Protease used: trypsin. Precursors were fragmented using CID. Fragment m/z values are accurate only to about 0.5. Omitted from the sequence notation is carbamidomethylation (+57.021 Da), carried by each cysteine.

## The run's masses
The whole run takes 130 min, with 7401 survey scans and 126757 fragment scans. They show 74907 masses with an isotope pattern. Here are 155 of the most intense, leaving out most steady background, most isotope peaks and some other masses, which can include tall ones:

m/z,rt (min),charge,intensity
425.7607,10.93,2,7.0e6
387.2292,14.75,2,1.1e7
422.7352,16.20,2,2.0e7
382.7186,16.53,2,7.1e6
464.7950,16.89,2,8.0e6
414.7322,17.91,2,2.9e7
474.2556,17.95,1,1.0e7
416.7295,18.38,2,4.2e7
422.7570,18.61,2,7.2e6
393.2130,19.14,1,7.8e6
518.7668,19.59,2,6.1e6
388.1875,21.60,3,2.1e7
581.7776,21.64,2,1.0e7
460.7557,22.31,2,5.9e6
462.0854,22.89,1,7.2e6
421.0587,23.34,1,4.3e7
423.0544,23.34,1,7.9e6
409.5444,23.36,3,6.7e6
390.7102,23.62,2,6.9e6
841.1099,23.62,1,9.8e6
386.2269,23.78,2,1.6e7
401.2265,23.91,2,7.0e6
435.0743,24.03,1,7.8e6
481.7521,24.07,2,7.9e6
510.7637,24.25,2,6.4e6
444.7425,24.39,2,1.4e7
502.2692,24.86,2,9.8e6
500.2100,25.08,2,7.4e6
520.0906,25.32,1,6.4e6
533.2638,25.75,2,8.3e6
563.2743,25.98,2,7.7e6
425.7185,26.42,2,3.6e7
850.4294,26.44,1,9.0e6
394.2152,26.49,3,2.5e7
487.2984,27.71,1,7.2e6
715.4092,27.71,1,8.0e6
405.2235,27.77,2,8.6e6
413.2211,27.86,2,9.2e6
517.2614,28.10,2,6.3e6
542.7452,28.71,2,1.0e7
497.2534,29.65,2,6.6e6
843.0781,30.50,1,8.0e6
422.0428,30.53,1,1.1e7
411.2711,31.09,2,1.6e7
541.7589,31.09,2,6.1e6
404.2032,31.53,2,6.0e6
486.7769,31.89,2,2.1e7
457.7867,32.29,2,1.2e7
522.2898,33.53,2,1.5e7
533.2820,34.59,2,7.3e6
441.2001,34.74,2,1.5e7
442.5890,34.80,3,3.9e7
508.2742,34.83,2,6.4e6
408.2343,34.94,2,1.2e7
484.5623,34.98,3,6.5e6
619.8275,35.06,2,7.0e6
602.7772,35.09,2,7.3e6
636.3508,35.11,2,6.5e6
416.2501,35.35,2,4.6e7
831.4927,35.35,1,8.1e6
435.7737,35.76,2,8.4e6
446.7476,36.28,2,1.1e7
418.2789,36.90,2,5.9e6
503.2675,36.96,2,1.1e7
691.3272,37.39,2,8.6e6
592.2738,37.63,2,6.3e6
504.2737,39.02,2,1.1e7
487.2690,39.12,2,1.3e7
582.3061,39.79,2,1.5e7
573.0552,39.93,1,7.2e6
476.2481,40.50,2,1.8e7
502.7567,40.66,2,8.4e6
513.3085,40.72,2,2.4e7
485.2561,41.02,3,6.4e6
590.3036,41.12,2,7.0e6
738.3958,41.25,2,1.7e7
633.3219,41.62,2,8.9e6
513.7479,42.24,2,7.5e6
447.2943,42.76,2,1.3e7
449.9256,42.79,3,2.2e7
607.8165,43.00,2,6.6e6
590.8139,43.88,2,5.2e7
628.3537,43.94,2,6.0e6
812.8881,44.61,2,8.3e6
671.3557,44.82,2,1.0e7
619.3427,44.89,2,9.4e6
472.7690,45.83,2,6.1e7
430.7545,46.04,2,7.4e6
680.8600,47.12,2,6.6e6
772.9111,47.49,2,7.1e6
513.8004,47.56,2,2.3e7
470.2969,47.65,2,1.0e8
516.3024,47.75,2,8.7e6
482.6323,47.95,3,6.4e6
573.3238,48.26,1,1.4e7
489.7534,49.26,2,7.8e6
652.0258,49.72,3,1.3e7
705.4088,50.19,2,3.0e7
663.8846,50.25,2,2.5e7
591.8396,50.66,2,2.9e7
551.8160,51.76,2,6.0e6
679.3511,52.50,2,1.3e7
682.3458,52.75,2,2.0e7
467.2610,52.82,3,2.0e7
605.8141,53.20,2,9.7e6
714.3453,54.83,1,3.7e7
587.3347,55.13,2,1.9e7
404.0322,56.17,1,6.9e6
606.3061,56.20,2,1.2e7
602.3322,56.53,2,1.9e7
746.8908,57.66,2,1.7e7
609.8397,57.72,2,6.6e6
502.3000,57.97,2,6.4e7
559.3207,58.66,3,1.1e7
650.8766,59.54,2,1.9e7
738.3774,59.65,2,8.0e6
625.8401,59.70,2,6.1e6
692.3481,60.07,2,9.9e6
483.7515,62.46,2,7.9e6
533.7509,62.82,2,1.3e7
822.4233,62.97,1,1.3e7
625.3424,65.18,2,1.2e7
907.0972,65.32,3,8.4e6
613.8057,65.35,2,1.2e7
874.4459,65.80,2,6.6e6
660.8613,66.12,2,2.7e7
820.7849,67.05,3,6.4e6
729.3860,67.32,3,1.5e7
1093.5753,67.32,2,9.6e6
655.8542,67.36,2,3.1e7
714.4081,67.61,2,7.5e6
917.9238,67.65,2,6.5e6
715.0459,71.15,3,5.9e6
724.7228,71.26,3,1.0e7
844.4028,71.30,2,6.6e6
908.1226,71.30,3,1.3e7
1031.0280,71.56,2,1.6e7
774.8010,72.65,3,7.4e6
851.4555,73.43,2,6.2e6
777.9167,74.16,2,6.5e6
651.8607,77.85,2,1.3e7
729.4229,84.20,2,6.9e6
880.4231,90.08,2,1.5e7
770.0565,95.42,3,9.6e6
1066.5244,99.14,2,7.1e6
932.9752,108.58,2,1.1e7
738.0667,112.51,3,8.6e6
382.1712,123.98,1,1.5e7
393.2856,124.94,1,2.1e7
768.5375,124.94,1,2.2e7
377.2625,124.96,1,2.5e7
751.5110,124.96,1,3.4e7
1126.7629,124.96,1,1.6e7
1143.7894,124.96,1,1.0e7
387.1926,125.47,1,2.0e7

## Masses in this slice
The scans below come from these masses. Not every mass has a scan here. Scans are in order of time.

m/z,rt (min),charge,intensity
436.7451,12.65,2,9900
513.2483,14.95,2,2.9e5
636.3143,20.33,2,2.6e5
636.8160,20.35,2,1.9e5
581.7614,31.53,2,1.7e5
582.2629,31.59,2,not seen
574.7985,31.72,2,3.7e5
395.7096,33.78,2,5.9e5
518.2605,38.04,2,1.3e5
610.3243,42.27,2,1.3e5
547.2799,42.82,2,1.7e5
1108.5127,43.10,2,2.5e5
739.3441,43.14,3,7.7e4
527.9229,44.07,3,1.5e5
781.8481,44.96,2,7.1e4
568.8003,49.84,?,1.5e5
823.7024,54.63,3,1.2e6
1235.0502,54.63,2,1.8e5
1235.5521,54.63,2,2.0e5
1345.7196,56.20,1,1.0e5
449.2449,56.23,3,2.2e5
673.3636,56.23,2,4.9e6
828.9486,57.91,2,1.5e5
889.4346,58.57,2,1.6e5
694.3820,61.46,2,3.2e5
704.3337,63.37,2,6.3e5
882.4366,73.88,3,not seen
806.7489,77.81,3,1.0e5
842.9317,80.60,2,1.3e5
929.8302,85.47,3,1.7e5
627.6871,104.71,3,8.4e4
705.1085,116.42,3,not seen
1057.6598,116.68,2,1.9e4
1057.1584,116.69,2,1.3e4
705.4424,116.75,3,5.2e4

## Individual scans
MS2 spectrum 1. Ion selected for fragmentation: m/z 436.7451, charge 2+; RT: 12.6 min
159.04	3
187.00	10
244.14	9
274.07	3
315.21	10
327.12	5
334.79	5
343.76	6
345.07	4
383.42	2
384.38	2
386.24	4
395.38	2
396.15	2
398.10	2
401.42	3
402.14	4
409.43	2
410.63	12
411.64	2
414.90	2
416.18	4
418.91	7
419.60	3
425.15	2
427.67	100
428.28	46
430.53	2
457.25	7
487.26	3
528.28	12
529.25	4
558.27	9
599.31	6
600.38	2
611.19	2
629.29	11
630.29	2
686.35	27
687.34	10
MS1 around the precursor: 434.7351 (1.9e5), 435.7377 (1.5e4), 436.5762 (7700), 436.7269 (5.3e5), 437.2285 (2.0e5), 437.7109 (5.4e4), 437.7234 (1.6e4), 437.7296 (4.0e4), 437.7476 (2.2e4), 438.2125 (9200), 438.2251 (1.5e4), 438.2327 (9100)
Hits:
- AGEKAATPK	80%
Ions assigned: 427.67 -> p-18^2+; 528.28 -> b_6; 629.29 -> b_7; 315.21 -> b_7^2+; 244.14 -> y_2; 457.25 -> b_5; 327.12 -> y_3-18; 345.07 -> y_3; 529.25 -> b_6 iso1; 386.24 -> b_4; 416.18 -> y_4; 487.26 -> y_5; 630.29 -> b_7 iso1; 611.19 -> b_7-18

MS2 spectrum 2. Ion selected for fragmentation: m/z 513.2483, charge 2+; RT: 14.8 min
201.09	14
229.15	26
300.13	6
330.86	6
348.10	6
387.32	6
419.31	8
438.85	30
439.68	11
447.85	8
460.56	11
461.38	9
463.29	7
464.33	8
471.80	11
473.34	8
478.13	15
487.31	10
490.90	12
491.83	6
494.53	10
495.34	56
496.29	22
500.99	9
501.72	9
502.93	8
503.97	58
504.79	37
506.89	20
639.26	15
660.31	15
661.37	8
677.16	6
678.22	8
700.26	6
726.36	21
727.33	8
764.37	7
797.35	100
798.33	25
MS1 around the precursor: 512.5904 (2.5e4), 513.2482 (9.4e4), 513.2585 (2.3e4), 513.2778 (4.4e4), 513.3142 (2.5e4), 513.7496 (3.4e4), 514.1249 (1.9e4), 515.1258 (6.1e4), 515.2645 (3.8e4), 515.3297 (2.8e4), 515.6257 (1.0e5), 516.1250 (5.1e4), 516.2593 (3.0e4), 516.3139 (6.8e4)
Hits:
- VEASGAYSNK	99%
Ions assigned: 797.35 -> y_8; 503.97 -> p-18^2+; 229.15 -> b_2; 798.33 -> y_8 iso1; 726.36 -> y_7; 660.31 -> b_7-18; 639.26 -> y_6; 201.09 -> a_2; 661.37 -> b_7-18 iso1; 678.22 -> b_7; 727.33 -> y_7 iso1; 387.32 -> b_4; 300.13 -> b_3; 348.10 -> y_3

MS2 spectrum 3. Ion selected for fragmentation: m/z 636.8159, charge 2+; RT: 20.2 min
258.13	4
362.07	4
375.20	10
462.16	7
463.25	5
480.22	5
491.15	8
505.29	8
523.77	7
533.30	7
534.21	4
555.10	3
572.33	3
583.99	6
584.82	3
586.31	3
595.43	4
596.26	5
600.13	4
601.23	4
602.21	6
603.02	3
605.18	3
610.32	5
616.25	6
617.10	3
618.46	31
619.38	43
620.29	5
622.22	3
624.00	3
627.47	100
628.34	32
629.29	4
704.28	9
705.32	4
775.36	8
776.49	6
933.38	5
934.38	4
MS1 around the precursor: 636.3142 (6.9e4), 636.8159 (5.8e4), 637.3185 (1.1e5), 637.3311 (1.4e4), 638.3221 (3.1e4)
Hits:
- QPIGTAAQGADDK picked at isotope +1	99%
Ions assigned: 627.47 -> p-18^2+; 704.28 -> y_7; 505.29 -> y_5; 775.36 -> y_8; 523.77 -> y_11^2+; 616.25 -> y_6-17; 480.22 -> b_5-17; 933.38 -> y_10; 705.32 -> y_7 iso1; 934.38 -> y_10 iso1; 622.22 -> b_7-17; 572.33 -> y_12^2+

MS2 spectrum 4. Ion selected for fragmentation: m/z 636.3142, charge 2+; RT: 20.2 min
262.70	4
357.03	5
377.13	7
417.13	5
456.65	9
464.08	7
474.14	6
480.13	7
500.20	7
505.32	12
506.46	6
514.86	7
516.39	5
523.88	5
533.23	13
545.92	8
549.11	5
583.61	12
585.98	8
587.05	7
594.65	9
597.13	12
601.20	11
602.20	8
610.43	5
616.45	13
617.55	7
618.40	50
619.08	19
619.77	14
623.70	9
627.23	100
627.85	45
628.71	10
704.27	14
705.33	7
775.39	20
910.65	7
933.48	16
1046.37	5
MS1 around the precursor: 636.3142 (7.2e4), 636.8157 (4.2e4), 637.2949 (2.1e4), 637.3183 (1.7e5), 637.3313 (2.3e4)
Hits:
- QPIGTAAQGADDK	85%
Ions assigned: 627.23 -> p-18^2+; 775.39 -> y_8; 933.48 -> y_10; 704.27 -> y_7; 505.32 -> y_5; 377.13 -> y_3; 480.13 -> b_5-17; 705.33 -> y_7 iso1; 1046.37 -> y_11; 523.88 -> y_11^2+

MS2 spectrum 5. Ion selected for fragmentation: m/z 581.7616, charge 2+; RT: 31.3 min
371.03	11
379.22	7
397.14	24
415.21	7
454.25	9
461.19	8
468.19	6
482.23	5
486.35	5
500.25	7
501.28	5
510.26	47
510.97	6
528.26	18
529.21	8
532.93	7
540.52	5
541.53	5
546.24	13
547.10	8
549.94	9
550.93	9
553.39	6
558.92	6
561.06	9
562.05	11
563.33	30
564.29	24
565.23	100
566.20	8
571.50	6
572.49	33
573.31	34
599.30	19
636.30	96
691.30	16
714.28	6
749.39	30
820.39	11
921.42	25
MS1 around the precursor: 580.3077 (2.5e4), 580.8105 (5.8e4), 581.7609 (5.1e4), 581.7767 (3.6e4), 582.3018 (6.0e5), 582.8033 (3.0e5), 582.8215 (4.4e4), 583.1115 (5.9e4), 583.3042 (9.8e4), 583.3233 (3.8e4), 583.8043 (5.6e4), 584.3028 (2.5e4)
Hits:
- ENEVQDAMAR	60%
Ions assigned: 572.49 -> p-18^2+; 563.33 -> y_5; 691.30 -> y_6; 546.24 -> y_5-17; 454.25 -> b_4-18

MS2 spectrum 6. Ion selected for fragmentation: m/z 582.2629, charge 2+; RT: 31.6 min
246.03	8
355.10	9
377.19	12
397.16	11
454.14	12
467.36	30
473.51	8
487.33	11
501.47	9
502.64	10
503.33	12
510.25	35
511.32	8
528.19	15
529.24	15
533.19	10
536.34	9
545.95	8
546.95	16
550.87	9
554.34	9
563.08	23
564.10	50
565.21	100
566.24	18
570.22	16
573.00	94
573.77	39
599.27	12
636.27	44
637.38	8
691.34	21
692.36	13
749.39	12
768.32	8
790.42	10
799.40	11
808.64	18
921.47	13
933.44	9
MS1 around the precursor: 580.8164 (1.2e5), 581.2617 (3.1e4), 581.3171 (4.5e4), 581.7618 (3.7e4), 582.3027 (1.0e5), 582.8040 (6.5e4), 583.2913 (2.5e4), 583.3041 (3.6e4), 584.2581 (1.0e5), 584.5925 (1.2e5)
Hits:
- ENEVQDAMAR picked at isotope +1	99%
Ions assigned: 573.00 -> p-18^2+; 563.08 -> y_5; 691.34 -> y_6; 454.14 -> b_4-18; 377.19 -> y_3; 790.42 -> y_7; 355.10 -> b_3-18; 768.32 -> b_7-18; 246.03 -> y_2

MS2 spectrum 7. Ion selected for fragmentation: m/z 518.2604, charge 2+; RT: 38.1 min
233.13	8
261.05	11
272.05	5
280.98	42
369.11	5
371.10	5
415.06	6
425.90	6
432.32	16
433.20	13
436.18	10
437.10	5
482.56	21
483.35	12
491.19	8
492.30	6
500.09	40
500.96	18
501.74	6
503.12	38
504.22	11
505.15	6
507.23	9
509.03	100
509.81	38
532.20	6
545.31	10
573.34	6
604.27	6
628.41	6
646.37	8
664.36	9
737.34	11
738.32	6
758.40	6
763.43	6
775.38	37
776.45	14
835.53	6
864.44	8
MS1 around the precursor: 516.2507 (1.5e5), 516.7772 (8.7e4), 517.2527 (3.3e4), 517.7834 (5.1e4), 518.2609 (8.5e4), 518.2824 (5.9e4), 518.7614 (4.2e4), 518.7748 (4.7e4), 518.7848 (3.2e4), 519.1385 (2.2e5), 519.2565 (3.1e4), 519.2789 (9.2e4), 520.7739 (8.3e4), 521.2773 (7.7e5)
Hits:
- MEETLSGLR	98%
Ions assigned: 509.03 -> p-18^2+; 775.38 -> y_7; 432.32 -> y_4; 776.45 -> y_7 iso1; 261.05 -> b_2; 545.31 -> y_5; 491.19 -> b_4; 233.13 -> a_2; 646.37 -> y_6; 604.27 -> b_5; 758.40 -> y_7-17; 628.41 -> y_6-18

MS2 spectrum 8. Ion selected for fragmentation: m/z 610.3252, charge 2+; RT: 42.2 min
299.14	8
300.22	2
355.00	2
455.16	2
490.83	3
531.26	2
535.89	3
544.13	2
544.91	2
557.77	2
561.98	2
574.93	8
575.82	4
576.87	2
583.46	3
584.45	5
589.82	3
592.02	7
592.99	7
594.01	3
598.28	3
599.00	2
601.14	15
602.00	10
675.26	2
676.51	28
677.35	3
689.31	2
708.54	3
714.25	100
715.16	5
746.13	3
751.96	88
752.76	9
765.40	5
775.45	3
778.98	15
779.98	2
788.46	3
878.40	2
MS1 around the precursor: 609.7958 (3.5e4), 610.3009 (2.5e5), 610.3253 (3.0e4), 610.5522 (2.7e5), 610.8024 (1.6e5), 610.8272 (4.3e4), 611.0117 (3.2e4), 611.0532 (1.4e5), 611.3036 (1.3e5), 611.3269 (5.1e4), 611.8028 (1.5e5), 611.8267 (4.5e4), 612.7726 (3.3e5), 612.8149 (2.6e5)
Hits:
- GGQVIYAGELGR	90%
Ions assigned: 746.13 -> b_8; 531.26 -> y_5; 689.31 -> b_7; 878.40 -> y_8; 455.16 -> b_5

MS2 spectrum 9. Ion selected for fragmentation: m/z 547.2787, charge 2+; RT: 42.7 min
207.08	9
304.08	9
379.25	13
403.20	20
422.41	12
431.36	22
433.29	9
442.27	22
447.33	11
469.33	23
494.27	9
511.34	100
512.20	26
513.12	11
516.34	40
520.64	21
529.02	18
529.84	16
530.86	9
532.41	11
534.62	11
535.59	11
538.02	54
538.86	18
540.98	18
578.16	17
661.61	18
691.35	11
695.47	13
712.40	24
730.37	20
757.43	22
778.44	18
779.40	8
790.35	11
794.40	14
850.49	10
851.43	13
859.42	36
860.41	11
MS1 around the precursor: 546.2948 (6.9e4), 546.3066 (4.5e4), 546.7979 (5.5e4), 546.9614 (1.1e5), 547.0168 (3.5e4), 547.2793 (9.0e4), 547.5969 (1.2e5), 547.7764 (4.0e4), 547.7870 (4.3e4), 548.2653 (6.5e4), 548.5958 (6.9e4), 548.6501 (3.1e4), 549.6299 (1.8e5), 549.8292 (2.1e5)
Hits:
- AYEDVLVER	99%
Ions assigned: 538.02 -> p-18^2+; 516.34 -> y_4; 859.42 -> y_7; 712.40 -> y_6-18; 730.37 -> y_6; 403.20 -> y_3; 578.16 -> b_5; 691.35 -> b_6; 790.35 -> b_7; 860.41 -> y_7 iso1; 304.08 -> y_2; 207.08 -> a_2

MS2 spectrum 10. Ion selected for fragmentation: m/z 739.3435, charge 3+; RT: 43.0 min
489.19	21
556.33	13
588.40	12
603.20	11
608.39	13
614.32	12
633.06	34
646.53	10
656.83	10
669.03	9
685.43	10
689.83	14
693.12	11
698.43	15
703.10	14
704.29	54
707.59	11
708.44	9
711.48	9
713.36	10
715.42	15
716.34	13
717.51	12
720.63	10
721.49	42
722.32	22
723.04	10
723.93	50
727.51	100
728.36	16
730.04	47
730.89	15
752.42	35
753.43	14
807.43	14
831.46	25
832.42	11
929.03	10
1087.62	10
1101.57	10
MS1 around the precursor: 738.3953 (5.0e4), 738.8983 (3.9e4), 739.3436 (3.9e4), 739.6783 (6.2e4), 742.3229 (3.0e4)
Hits:
- SDEAAETQAEDESTPVPVVNK	90%
Ions assigned: 704.29 -> b_7; 723.93 -> b_14-18^2+; 752.42 -> y_7; 807.43 -> y_15^2+; 753.43 -> y_7 iso1; 556.33 -> y_5; 603.20 -> b_6; 693.12 -> y_13^2+; 929.03 -> b_18^2+

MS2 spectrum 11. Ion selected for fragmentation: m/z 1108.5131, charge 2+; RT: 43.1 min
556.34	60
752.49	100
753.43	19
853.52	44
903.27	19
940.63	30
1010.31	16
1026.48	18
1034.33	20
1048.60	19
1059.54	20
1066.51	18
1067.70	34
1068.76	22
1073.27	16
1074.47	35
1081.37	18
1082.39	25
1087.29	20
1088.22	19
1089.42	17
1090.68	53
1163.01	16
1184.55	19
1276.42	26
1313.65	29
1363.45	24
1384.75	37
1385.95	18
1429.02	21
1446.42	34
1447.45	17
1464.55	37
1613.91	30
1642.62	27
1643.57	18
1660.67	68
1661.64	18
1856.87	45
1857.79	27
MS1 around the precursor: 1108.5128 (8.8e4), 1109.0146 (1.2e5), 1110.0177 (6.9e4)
Hits:
- SDEAAETQAEDESTPVPVVNK	90%
Ions assigned: 752.49 -> y_7; 1660.67 -> b_16; 556.34 -> y_5; 1856.87 -> b_18; 853.52 -> y_8; 1384.75 -> y_13; 1464.55 -> b_14; 1613.91 -> y_15; 940.63 -> y_9; 1313.65 -> y_12; 1857.79 -> b_18 iso1; 1642.62 -> b_16-18; 1276.42 -> b_12; 1363.45 -> b_13; 753.43 -> y_7 iso1; 1184.55 -> y_11; 903.27 -> b_9; 1661.64 -> b_16 iso1; 1643.57 -> b_16-18 iso1

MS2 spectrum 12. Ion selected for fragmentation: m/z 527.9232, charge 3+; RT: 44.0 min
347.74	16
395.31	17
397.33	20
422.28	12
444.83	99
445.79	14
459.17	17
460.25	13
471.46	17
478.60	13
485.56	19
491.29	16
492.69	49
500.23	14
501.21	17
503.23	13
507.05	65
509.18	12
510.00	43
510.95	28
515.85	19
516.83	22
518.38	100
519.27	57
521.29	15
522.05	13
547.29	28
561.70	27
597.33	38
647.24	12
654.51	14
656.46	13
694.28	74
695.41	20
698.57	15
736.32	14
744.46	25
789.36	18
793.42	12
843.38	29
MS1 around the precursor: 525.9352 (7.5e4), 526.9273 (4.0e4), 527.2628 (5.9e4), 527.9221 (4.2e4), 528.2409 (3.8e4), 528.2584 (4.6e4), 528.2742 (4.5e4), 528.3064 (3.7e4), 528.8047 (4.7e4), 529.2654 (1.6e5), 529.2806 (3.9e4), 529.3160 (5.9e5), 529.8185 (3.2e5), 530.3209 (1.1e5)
Hits:
- RPGDYAEVFSDPTK	90%
Ions assigned: 518.38 -> b_9^2+; 444.83 -> b_8^2+; 694.28 -> y_6; 547.29 -> y_5; 561.70 -> b_10^2+; 397.33 -> y_7^2+; 695.41 -> y_6 iso1; 789.36 -> b_7; 395.31 -> b_7^2+; 793.42 -> y_7

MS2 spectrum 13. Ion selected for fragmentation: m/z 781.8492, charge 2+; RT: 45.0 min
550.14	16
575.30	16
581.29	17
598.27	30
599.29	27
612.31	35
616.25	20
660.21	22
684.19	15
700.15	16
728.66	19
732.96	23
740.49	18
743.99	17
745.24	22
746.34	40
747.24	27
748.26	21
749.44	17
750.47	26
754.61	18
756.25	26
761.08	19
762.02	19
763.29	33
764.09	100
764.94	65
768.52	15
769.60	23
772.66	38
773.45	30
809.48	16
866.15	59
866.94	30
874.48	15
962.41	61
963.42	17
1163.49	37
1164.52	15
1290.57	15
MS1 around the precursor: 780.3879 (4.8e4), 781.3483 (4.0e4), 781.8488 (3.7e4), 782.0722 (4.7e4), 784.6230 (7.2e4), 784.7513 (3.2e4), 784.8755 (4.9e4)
Hits:
- GWGVSNPDSIDQCK	90%
Ions assigned: 962.41 -> y_8; 772.66 -> p-18^2+; 1163.49 -> y_10; 750.47 -> y_6; 660.21 -> y_12^2+; 963.42 -> y_8 iso1; 550.14 -> y_4; 1164.52 -> y_10 iso1

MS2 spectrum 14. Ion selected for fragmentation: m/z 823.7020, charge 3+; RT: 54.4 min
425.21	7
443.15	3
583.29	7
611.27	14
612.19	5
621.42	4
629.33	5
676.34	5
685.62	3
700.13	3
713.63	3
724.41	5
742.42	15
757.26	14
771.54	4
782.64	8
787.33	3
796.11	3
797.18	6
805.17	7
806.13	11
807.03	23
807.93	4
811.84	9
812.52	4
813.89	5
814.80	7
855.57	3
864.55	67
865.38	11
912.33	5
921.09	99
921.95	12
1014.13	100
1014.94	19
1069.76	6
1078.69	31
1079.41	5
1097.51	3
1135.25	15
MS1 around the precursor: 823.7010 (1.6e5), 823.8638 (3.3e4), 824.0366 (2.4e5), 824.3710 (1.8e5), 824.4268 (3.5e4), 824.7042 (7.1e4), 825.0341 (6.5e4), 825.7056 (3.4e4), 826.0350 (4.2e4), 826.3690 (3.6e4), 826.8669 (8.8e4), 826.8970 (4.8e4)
Hits:
- EALEWLDENQTAEKEDYEEK	99%
Ions assigned: 1014.13 -> y_16^2+; 921.09 -> y_15^2+; 864.55 -> y_14^2+; 1078.69 -> y_17^2+; 807.03 -> y_13^2+; 1135.25 -> y_18^2+; 742.42 -> b_6 or y_12^2+; 611.27 -> b_5-18; 757.26 -> y_18^3+; 425.21 -> b_4-18; 724.41 -> b_6-18; 612.19 -> b_5-18 iso1; 629.33 -> b_5; 621.42 -> y_10^2+; 812.52 -> y_6; 685.62 -> y_11^2+; 1097.51 -> b_18^2+; 443.15 -> b_4

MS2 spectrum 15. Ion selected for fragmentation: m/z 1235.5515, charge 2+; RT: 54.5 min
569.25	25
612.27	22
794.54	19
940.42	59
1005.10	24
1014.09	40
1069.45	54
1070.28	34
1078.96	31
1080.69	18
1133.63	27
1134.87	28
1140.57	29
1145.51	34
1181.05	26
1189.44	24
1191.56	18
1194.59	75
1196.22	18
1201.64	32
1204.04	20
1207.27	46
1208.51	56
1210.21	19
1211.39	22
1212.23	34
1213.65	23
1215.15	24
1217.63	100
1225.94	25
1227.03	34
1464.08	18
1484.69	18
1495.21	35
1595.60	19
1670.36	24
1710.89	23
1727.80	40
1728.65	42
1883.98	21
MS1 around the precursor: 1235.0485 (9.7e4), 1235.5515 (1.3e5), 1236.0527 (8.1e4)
Hits:
- EALEWLDENQTAEKEDYEEK picked at isotope +1	90%
Ions assigned: 940.42 -> y_7; 1069.45 -> y_8; 1728.65 -> y_14 iso1; 1014.09 -> y_16^2+; 1727.80 -> y_14; 1227.03 -> p-17^2+; 1070.28 -> y_8 iso1; 1078.96 -> y_17^2+; 1140.57 -> y_9; 1134.87 -> y_18^2+; 1225.94 -> p-18^2+; 1005.10 -> y_16-18^2+; 612.27 -> y_10-18^2+ or b_5-17; 1211.39 -> b_10-17; 1883.98 -> b_16-18; 1595.60 -> y_13-17

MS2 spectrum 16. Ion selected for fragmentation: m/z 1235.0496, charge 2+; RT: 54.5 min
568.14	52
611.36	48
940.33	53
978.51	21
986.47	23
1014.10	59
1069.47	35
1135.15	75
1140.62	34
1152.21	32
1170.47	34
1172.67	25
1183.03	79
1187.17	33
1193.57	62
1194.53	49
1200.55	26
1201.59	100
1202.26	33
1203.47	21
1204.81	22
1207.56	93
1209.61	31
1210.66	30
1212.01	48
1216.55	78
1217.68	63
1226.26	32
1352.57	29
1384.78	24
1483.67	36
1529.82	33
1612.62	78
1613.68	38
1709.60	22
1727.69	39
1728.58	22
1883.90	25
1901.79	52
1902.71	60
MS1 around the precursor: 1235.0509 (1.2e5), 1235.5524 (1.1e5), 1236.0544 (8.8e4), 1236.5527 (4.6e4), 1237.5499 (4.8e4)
Hits:
- EALEWLDENQTAEKEDYEEK	99%
Ions assigned: 1612.62 -> y_13; 1135.15 -> y_18^2+; 1902.71 -> b_16 iso1; 1014.10 -> y_16^2+; 940.33 -> y_7; 1901.79 -> b_16; 568.14 -> y_4; 611.36 -> b_5-18; 1727.69 -> y_14; 1613.68 -> y_13 iso1; 1483.67 -> y_12; 1069.47 -> y_8; 1170.47 -> y_19^2+; 1140.62 -> y_9; 1529.82 -> b_13; 1226.26 -> p-18^2+; 1352.57 -> y_11-17; 1200.55 -> a_10; 1883.90 -> b_16-18; 986.47 -> b_8; 1709.60 -> y_14-18; 1728.58 -> y_14 iso1

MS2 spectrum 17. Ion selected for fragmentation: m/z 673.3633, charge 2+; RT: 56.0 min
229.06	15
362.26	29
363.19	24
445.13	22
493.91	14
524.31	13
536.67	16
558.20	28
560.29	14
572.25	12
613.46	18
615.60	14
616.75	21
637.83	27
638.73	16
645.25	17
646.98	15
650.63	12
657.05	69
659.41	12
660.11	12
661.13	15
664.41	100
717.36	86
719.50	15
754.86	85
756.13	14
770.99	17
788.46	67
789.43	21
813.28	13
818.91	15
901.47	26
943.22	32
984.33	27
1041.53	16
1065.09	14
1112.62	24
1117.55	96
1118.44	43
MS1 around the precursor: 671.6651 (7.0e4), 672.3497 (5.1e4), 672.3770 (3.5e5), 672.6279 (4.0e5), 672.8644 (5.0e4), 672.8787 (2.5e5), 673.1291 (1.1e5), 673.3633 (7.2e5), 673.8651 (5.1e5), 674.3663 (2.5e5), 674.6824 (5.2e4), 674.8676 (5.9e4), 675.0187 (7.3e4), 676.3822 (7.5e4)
Hits:
- VESEILDVVGASK	99%
Ions assigned: 664.41 -> p-18^2+; 1117.55 -> y_11; 788.46 -> y_8; 1118.44 -> y_11 iso1; 362.26 -> y_4; 558.20 -> b_5; 984.33 -> b_9; 901.47 -> y_9; 1112.62 -> b_11; 445.13 -> b_4; 789.43 -> y_8 iso1; 1041.53 -> b_10; 229.06 -> b_2; 560.29 -> y_6

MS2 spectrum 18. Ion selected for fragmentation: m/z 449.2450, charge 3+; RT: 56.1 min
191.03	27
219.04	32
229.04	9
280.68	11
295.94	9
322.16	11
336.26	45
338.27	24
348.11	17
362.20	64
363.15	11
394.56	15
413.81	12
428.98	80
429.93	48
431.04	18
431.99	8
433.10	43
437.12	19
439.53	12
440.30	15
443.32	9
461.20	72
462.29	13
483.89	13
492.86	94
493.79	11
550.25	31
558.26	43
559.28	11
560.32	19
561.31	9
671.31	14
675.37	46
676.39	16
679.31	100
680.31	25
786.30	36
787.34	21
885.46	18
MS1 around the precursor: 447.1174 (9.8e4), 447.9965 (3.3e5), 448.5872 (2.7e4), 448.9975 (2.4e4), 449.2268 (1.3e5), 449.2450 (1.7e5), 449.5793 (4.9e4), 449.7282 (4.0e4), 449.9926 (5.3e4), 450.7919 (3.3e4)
The same neutral mass as scan 17, in a different charge state and at about the same time. Recurring here: that scan's b_2, b_5, y_4 and y_6.
Hits:
- VESEILDVVGASK	99%
Ions assigned: 492.86 -> b_9^2+; 461.20 -> y_5; 362.20 -> y_4; 675.37 -> y_7; 336.26 -> b_6^2+; 558.26 -> b_5; 786.30 -> b_7; 338.27 -> y_7^2+; 787.34 -> b_7 iso1; 560.32 -> y_6; 885.46 -> b_8; 676.39 -> y_7 iso1; 671.31 -> b_6; 462.29 -> y_5 iso1; 483.89 -> b_9-18^2+; 363.15 -> y_4 iso1; 280.68 -> y_6^2+; 229.04 -> b_2; 561.31 -> y_6 iso1

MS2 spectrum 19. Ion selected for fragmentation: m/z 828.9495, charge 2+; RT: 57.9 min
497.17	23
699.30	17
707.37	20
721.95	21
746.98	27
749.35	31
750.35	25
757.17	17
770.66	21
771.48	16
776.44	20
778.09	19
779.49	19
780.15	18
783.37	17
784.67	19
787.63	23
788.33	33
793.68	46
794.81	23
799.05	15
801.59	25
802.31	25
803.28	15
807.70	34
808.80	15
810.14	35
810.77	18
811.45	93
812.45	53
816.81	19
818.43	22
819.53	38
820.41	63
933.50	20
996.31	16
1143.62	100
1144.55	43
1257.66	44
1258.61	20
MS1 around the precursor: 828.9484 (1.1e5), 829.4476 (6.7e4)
Hits:
- SGALANPLIASEASISR	90%
Ions assigned: 1143.62 -> y_11; 820.41 -> y_8; 1257.66 -> y_12; 1144.55 -> y_11 iso1; 749.35 -> y_7; 497.17 -> b_6-17; 933.50 -> y_9; 1258.61 -> y_12 iso1; 707.37 -> b_8-17; 757.17 -> y_15^2+

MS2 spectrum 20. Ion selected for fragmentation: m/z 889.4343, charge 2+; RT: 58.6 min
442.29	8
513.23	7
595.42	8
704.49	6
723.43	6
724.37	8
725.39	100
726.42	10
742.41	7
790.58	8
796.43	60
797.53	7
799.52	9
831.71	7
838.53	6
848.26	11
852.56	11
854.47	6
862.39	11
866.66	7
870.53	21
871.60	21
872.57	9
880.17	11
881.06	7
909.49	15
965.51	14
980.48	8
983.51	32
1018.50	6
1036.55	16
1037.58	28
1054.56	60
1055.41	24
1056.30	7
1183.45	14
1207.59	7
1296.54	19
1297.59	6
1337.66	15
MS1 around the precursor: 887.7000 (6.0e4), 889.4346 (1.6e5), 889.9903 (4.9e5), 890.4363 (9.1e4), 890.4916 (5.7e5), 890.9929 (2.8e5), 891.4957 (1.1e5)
Hits:
- VVLAVLQDDSDETSMR	90%
Ions assigned: 1296.54 -> y_11; 1183.45 -> y_10; 595.42 -> b_6; 790.58 -> y_14^2+; 723.43 -> b_7; 1297.59 -> y_11 iso1; 838.53 -> b_8

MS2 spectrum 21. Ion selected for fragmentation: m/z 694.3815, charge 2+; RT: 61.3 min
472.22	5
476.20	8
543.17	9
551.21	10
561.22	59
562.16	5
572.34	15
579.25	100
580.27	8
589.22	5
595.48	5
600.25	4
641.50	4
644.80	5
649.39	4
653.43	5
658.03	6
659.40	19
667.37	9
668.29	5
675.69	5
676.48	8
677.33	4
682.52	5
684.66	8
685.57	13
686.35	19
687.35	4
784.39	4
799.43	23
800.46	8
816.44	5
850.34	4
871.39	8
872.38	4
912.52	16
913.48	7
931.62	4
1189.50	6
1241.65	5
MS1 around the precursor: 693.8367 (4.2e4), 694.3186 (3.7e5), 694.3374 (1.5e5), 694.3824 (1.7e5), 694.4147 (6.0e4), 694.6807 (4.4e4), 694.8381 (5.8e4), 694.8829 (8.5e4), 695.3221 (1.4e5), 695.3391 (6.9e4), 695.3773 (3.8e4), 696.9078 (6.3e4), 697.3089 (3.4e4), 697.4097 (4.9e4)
Hits:
- GFGDVILNPSLQK	99%
Ions assigned: 799.43 -> y_7; 686.35 -> y_6; 912.52 -> y_8; 572.34 -> y_5; 685.57 -> p-18^2+; 800.46 -> y_7 iso1; 476.20 -> b_5; 913.48 -> b_9; 589.22 -> b_6; 816.44 -> b_8; 1241.65 -> b_12; 687.35 -> y_6 iso1

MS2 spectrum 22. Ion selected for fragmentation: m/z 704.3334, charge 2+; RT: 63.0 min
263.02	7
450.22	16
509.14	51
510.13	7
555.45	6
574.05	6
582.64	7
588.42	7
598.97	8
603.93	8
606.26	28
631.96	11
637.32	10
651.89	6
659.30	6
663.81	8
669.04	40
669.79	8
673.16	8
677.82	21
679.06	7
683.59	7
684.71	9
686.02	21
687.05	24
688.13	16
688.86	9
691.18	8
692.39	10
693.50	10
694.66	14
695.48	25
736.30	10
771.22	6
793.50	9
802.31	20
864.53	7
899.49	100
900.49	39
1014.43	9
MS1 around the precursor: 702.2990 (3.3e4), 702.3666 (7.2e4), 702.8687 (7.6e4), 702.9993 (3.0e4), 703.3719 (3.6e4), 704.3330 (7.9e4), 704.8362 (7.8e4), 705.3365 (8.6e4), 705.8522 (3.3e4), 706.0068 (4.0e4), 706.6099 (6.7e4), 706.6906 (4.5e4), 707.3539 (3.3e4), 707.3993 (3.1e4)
Hits:
- FDMDPPVGPFGTK	90%
Ions assigned: 899.49 -> y_9; 509.14 -> b_4; 900.49 -> y_9 iso1; 606.26 -> y_6 or b_5; 695.48 -> p-18^2+; 802.31 -> b_7; 450.22 -> y_9^2+; 1014.43 -> y_10; 263.02 -> b_2; 588.42 -> y_6-18; 510.13 -> b_4 iso1

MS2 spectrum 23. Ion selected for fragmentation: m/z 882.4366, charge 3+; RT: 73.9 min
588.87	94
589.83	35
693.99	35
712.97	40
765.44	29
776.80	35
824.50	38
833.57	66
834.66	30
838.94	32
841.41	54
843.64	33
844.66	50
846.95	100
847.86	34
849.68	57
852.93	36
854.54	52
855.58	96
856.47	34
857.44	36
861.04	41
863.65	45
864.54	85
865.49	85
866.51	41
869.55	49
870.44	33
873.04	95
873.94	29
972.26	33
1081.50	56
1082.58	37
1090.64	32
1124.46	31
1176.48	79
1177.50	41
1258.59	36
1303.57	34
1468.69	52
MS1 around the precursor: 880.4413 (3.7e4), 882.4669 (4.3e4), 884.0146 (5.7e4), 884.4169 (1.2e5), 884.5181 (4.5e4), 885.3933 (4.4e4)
Hits:
- LQQLPCQNFEPIPLGEGTGVGMMK picked at isotope +1	60%
Ions assigned: 588.87 -> y_12^2+; 1176.48 -> y_12; 1081.50 -> y_20^2+; 1468.69 -> b_12; 1177.50 -> y_12 iso1; 1258.59 -> b_10; 693.99 -> y_14^2+

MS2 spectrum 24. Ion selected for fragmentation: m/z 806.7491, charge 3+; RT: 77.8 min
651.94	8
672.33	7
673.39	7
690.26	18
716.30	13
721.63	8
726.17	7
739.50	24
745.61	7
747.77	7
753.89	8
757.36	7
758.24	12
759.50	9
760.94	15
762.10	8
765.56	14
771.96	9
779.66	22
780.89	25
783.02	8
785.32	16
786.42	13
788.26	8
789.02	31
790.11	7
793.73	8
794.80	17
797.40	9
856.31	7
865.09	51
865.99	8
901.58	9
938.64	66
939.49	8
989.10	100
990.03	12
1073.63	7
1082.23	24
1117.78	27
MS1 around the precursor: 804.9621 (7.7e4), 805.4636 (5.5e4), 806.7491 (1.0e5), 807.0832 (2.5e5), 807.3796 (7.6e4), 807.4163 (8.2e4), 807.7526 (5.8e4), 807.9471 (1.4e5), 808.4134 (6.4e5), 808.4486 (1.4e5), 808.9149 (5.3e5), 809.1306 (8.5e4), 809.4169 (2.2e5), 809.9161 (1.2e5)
Hits:
- IAAWTFLPSEN(deam)GESIQILHYK	70%
- IAAWTFLPSENGESIQ(deam)ILHYK	5%
Ions assigned (best match): 989.10 -> y_17^2+; 938.64 -> y_16^2+; 865.09 -> y_15^2+; 1117.78 -> y_19^2+; 1082.23 -> y_18^2+; 690.26 -> b_6; 651.94 -> y_11^2+; 672.33 -> b_6-18; 745.61 -> y_19^3+

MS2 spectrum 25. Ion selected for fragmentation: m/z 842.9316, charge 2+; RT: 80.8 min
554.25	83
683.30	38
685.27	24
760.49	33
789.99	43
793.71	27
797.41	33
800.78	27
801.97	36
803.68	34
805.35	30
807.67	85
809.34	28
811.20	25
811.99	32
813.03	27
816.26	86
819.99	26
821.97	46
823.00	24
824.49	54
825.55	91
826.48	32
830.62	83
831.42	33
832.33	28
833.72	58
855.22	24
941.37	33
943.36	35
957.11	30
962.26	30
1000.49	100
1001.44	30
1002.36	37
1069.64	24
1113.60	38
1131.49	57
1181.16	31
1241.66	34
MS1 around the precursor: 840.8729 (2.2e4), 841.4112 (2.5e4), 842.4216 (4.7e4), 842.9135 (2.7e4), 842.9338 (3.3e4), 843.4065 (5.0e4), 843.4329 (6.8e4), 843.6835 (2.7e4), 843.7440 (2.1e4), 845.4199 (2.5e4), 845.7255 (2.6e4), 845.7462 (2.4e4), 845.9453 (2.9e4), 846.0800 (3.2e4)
Hits:
- AGDSIQLGFLEPFYK	98%
Ions assigned: 1000.49 -> y_8; 807.67 -> y_14^2+; 554.25 -> y_4; 833.72 -> p-18^2+; 1131.49 -> b_11; 1113.60 -> y_9; 683.30 -> y_5; 943.36 -> y_7; 1241.66 -> y_10; 1001.44 -> y_8 iso1; 685.27 -> b_7

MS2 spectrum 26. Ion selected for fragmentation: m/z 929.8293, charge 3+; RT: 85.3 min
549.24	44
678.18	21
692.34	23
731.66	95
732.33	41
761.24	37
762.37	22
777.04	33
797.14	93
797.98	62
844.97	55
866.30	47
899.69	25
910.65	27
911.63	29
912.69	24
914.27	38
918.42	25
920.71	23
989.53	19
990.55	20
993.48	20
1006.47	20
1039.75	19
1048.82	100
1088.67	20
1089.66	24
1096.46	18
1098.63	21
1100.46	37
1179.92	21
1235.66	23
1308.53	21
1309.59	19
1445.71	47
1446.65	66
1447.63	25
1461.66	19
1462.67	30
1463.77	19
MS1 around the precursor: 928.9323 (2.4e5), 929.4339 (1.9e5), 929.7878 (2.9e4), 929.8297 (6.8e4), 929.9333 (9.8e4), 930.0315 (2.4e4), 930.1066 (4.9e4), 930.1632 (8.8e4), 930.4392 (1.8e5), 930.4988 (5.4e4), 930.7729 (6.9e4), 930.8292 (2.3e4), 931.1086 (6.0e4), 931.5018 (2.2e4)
Hits:
- ALSSAYVPIGATLVSPEIAAVVDSQSNK	60%
Ions assigned: 1048.82 -> y_21^2+; 692.34 -> b_7; 1179.92 -> y_23^2+; 678.18 -> y_6; 1006.47 -> b_21^2+; 1039.75 -> y_21-18^2+

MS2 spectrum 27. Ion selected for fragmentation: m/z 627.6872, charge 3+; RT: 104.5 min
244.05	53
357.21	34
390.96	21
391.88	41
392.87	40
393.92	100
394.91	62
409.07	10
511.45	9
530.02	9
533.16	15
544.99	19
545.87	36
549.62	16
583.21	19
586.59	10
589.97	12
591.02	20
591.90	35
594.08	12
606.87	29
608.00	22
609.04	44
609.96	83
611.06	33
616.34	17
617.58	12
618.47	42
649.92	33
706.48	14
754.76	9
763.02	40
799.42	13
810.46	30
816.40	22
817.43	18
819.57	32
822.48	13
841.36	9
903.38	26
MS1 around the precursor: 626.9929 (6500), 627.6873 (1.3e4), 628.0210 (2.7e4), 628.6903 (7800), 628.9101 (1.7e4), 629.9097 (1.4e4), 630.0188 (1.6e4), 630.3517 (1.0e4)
Hits:
- NVFNDLLSPGQLLIIPQ	60%
- NVFNDLISPGQLLIIPQ	30%
Ions assigned (best match): 244.05 -> y_2; 763.02 -> b_14^2+; 357.21 -> y_3; 649.92 -> b_12^2+; 819.57 -> b_15^2+; 810.46 -> b_15-18^2+; 903.38 -> b_8; 816.40 -> b_7; 583.21 -> y_5; 706.48 -> b_13^2+; 799.42 -> b_7-17

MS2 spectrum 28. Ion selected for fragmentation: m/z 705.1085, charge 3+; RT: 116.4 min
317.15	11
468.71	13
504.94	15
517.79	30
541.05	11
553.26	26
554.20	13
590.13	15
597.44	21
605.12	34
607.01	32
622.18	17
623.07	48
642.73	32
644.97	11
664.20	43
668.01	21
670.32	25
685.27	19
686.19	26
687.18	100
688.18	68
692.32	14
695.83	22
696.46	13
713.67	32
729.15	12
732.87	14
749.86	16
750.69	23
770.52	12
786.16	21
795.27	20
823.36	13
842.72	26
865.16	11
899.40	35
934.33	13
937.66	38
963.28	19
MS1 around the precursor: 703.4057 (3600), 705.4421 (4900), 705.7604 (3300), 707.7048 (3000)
Hits:
- LAGQEPLLLVAAPLLALLAAR	60%
Ions assigned: 937.66 -> y_9; 899.40 -> b_18^2+; 517.79 -> b_10^2+; 842.72 -> b_17^2+; 553.26 -> b_11^2+; 750.69 -> b_15^2+; 786.16 -> b_16^2+; 597.44 -> y_6-17; 590.13 -> y_12^2+; 504.94 -> y_10^2+; 692.32 -> b_7-17; 317.15 -> y_3

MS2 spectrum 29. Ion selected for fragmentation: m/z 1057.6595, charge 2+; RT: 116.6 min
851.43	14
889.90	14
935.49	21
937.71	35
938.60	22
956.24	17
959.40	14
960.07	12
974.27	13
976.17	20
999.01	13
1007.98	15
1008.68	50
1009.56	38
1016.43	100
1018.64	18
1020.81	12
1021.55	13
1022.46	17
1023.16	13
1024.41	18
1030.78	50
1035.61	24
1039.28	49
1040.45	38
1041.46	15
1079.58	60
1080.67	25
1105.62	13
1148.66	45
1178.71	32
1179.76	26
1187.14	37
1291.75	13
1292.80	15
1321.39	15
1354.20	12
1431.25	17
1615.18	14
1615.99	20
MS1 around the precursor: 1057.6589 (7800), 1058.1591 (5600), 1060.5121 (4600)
Hits:
- LAGQEPLLLVAAPLLALLAAR picked at isotope +1	70%
Ions assigned: 1079.58 -> y_11; 1008.68 -> y_10; 1009.56 -> y_10 iso1; 937.71 -> y_9; 1178.71 -> y_12; 1179.76 -> y_12 iso1; 1080.67 -> y_11 iso1; 938.60 -> y_9 iso1; 935.49 -> b_9; 1615.18 -> y_16; 1105.62 -> b_11; 1291.75 -> y_13

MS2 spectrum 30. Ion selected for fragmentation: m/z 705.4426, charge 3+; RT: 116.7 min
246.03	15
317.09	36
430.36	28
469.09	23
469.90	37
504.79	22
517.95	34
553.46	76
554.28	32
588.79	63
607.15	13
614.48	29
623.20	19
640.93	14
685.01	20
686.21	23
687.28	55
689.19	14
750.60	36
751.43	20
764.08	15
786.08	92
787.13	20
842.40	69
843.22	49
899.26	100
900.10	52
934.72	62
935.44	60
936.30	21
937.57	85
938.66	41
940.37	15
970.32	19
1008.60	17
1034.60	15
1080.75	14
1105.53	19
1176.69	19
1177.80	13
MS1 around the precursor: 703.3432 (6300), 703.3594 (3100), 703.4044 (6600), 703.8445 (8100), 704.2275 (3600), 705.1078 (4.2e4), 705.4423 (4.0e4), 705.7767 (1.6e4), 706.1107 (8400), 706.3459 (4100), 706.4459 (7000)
Hits:
- LAGQEPLLLVAAPLLALLAAR picked at isotope +1	90%
Ions assigned: 899.26 -> b_18^2+; 786.08 -> b_16^2+; 937.57 -> y_9; 553.46 -> b_11^2+; 842.40 -> b_17^2+; 588.79 -> b_12^2+; 934.72 -> b_19^2+; 935.44 -> b_9; 938.66 -> y_9 iso1; 750.60 -> b_15^2+; 317.09 -> y_3; 517.95 -> b_10^2+; 614.48 -> y_6; 430.36 -> y_4; 504.79 -> y_10^2+; 936.30 -> b_9 iso1; 685.01 -> b_14-18^2+; 970.32 -> b_20^2+; 1176.69 -> b_12; 1105.53 -> b_11; 1008.60 -> y_10; 1034.60 -> b_10; 246.03 -> y_2; 1177.80 -> b_12 iso1

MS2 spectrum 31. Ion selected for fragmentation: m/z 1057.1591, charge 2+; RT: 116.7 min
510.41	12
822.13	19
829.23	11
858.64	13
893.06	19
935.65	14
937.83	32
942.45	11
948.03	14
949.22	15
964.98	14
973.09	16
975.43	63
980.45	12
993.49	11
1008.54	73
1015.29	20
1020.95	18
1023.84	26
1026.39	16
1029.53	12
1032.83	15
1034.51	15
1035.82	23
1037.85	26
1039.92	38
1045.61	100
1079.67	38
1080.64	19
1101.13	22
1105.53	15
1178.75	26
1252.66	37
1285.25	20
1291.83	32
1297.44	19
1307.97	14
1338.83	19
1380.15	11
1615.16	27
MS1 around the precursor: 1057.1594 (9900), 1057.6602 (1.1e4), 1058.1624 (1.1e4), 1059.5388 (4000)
Hits:
- LAGQEPLLLVAAPLLALLAAR	90%
Ions assigned: 1008.54 -> y_10; 1079.67 -> y_11; 1291.83 -> y_13; 937.83 -> y_9; 1615.16 -> y_16; 1178.75 -> y_12; 1080.64 -> y_11 iso1; 1105.53 -> b_11; 1034.51 -> b_10; 964.98 -> y_19^2+; 935.65 -> b_9

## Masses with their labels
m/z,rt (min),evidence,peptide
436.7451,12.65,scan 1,AGEKAATPK (uncertain)
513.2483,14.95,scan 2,VEASGAYSNK
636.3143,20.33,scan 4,QPIGTAAQGADDK
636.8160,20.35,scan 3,QPIGTAAQGADDK picked at isotope +1
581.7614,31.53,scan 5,ENEVQDAMAR (uncertain)
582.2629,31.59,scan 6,ENEVQDAMAR picked at isotope +1
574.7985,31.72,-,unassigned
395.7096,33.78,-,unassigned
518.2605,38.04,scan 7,MEETLSGLR
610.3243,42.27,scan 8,GGQVIYAGELGR
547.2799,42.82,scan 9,AYEDVLVER
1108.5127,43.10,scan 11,SDEAAETQAEDESTPVPVVNK
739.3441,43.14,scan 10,SDEAAETQAEDESTPVPVVNK
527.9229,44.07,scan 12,RPGDYAEVFSDPTK
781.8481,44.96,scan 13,GWGVSNPDSIDQCK
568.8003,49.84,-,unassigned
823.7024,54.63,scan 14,EALEWLDENQTAEKEDYEEK
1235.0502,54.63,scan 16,EALEWLDENQTAEKEDYEEK
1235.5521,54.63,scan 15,EALEWLDENQTAEKEDYEEK picked at isotope +1
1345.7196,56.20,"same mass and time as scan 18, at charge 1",VESEILDVVGASK
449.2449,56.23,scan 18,VESEILDVVGASK
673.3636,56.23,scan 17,VESEILDVVGASK
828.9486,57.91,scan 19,SGALANPLIASEASISR
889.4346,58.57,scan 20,VVLAVLQDDSDETSMR
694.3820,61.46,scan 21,GFGDVILNPSLQK
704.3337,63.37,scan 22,FDMDPPVGPFGTK
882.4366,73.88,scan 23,LQQLPCQNFEPIPLGEGTGVGMMK picked at isotope +1 (uncertain)
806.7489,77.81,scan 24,IAAWTFLPSEN(deam)GESIQILHYK (uncertain)
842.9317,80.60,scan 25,AGDSIQLGFLEPFYK
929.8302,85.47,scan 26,ALSSAYVPIGATLVSPEIAAVVDSQSNK (uncertain)
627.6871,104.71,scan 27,NVFNDLLSPGQLLIIPQ (I or L uncertain)
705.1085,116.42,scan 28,LAGQEPLLLVAAPLLALLAAR (uncertain)
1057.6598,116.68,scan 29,LAGQEPLLLVAAPLLALLAAR picked at isotope +1 (uncertain)
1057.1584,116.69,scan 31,LAGQEPLLLVAAPLLALLAAR
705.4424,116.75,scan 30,LAGQEPLLLVAAPLLALLAAR picked at isotope +1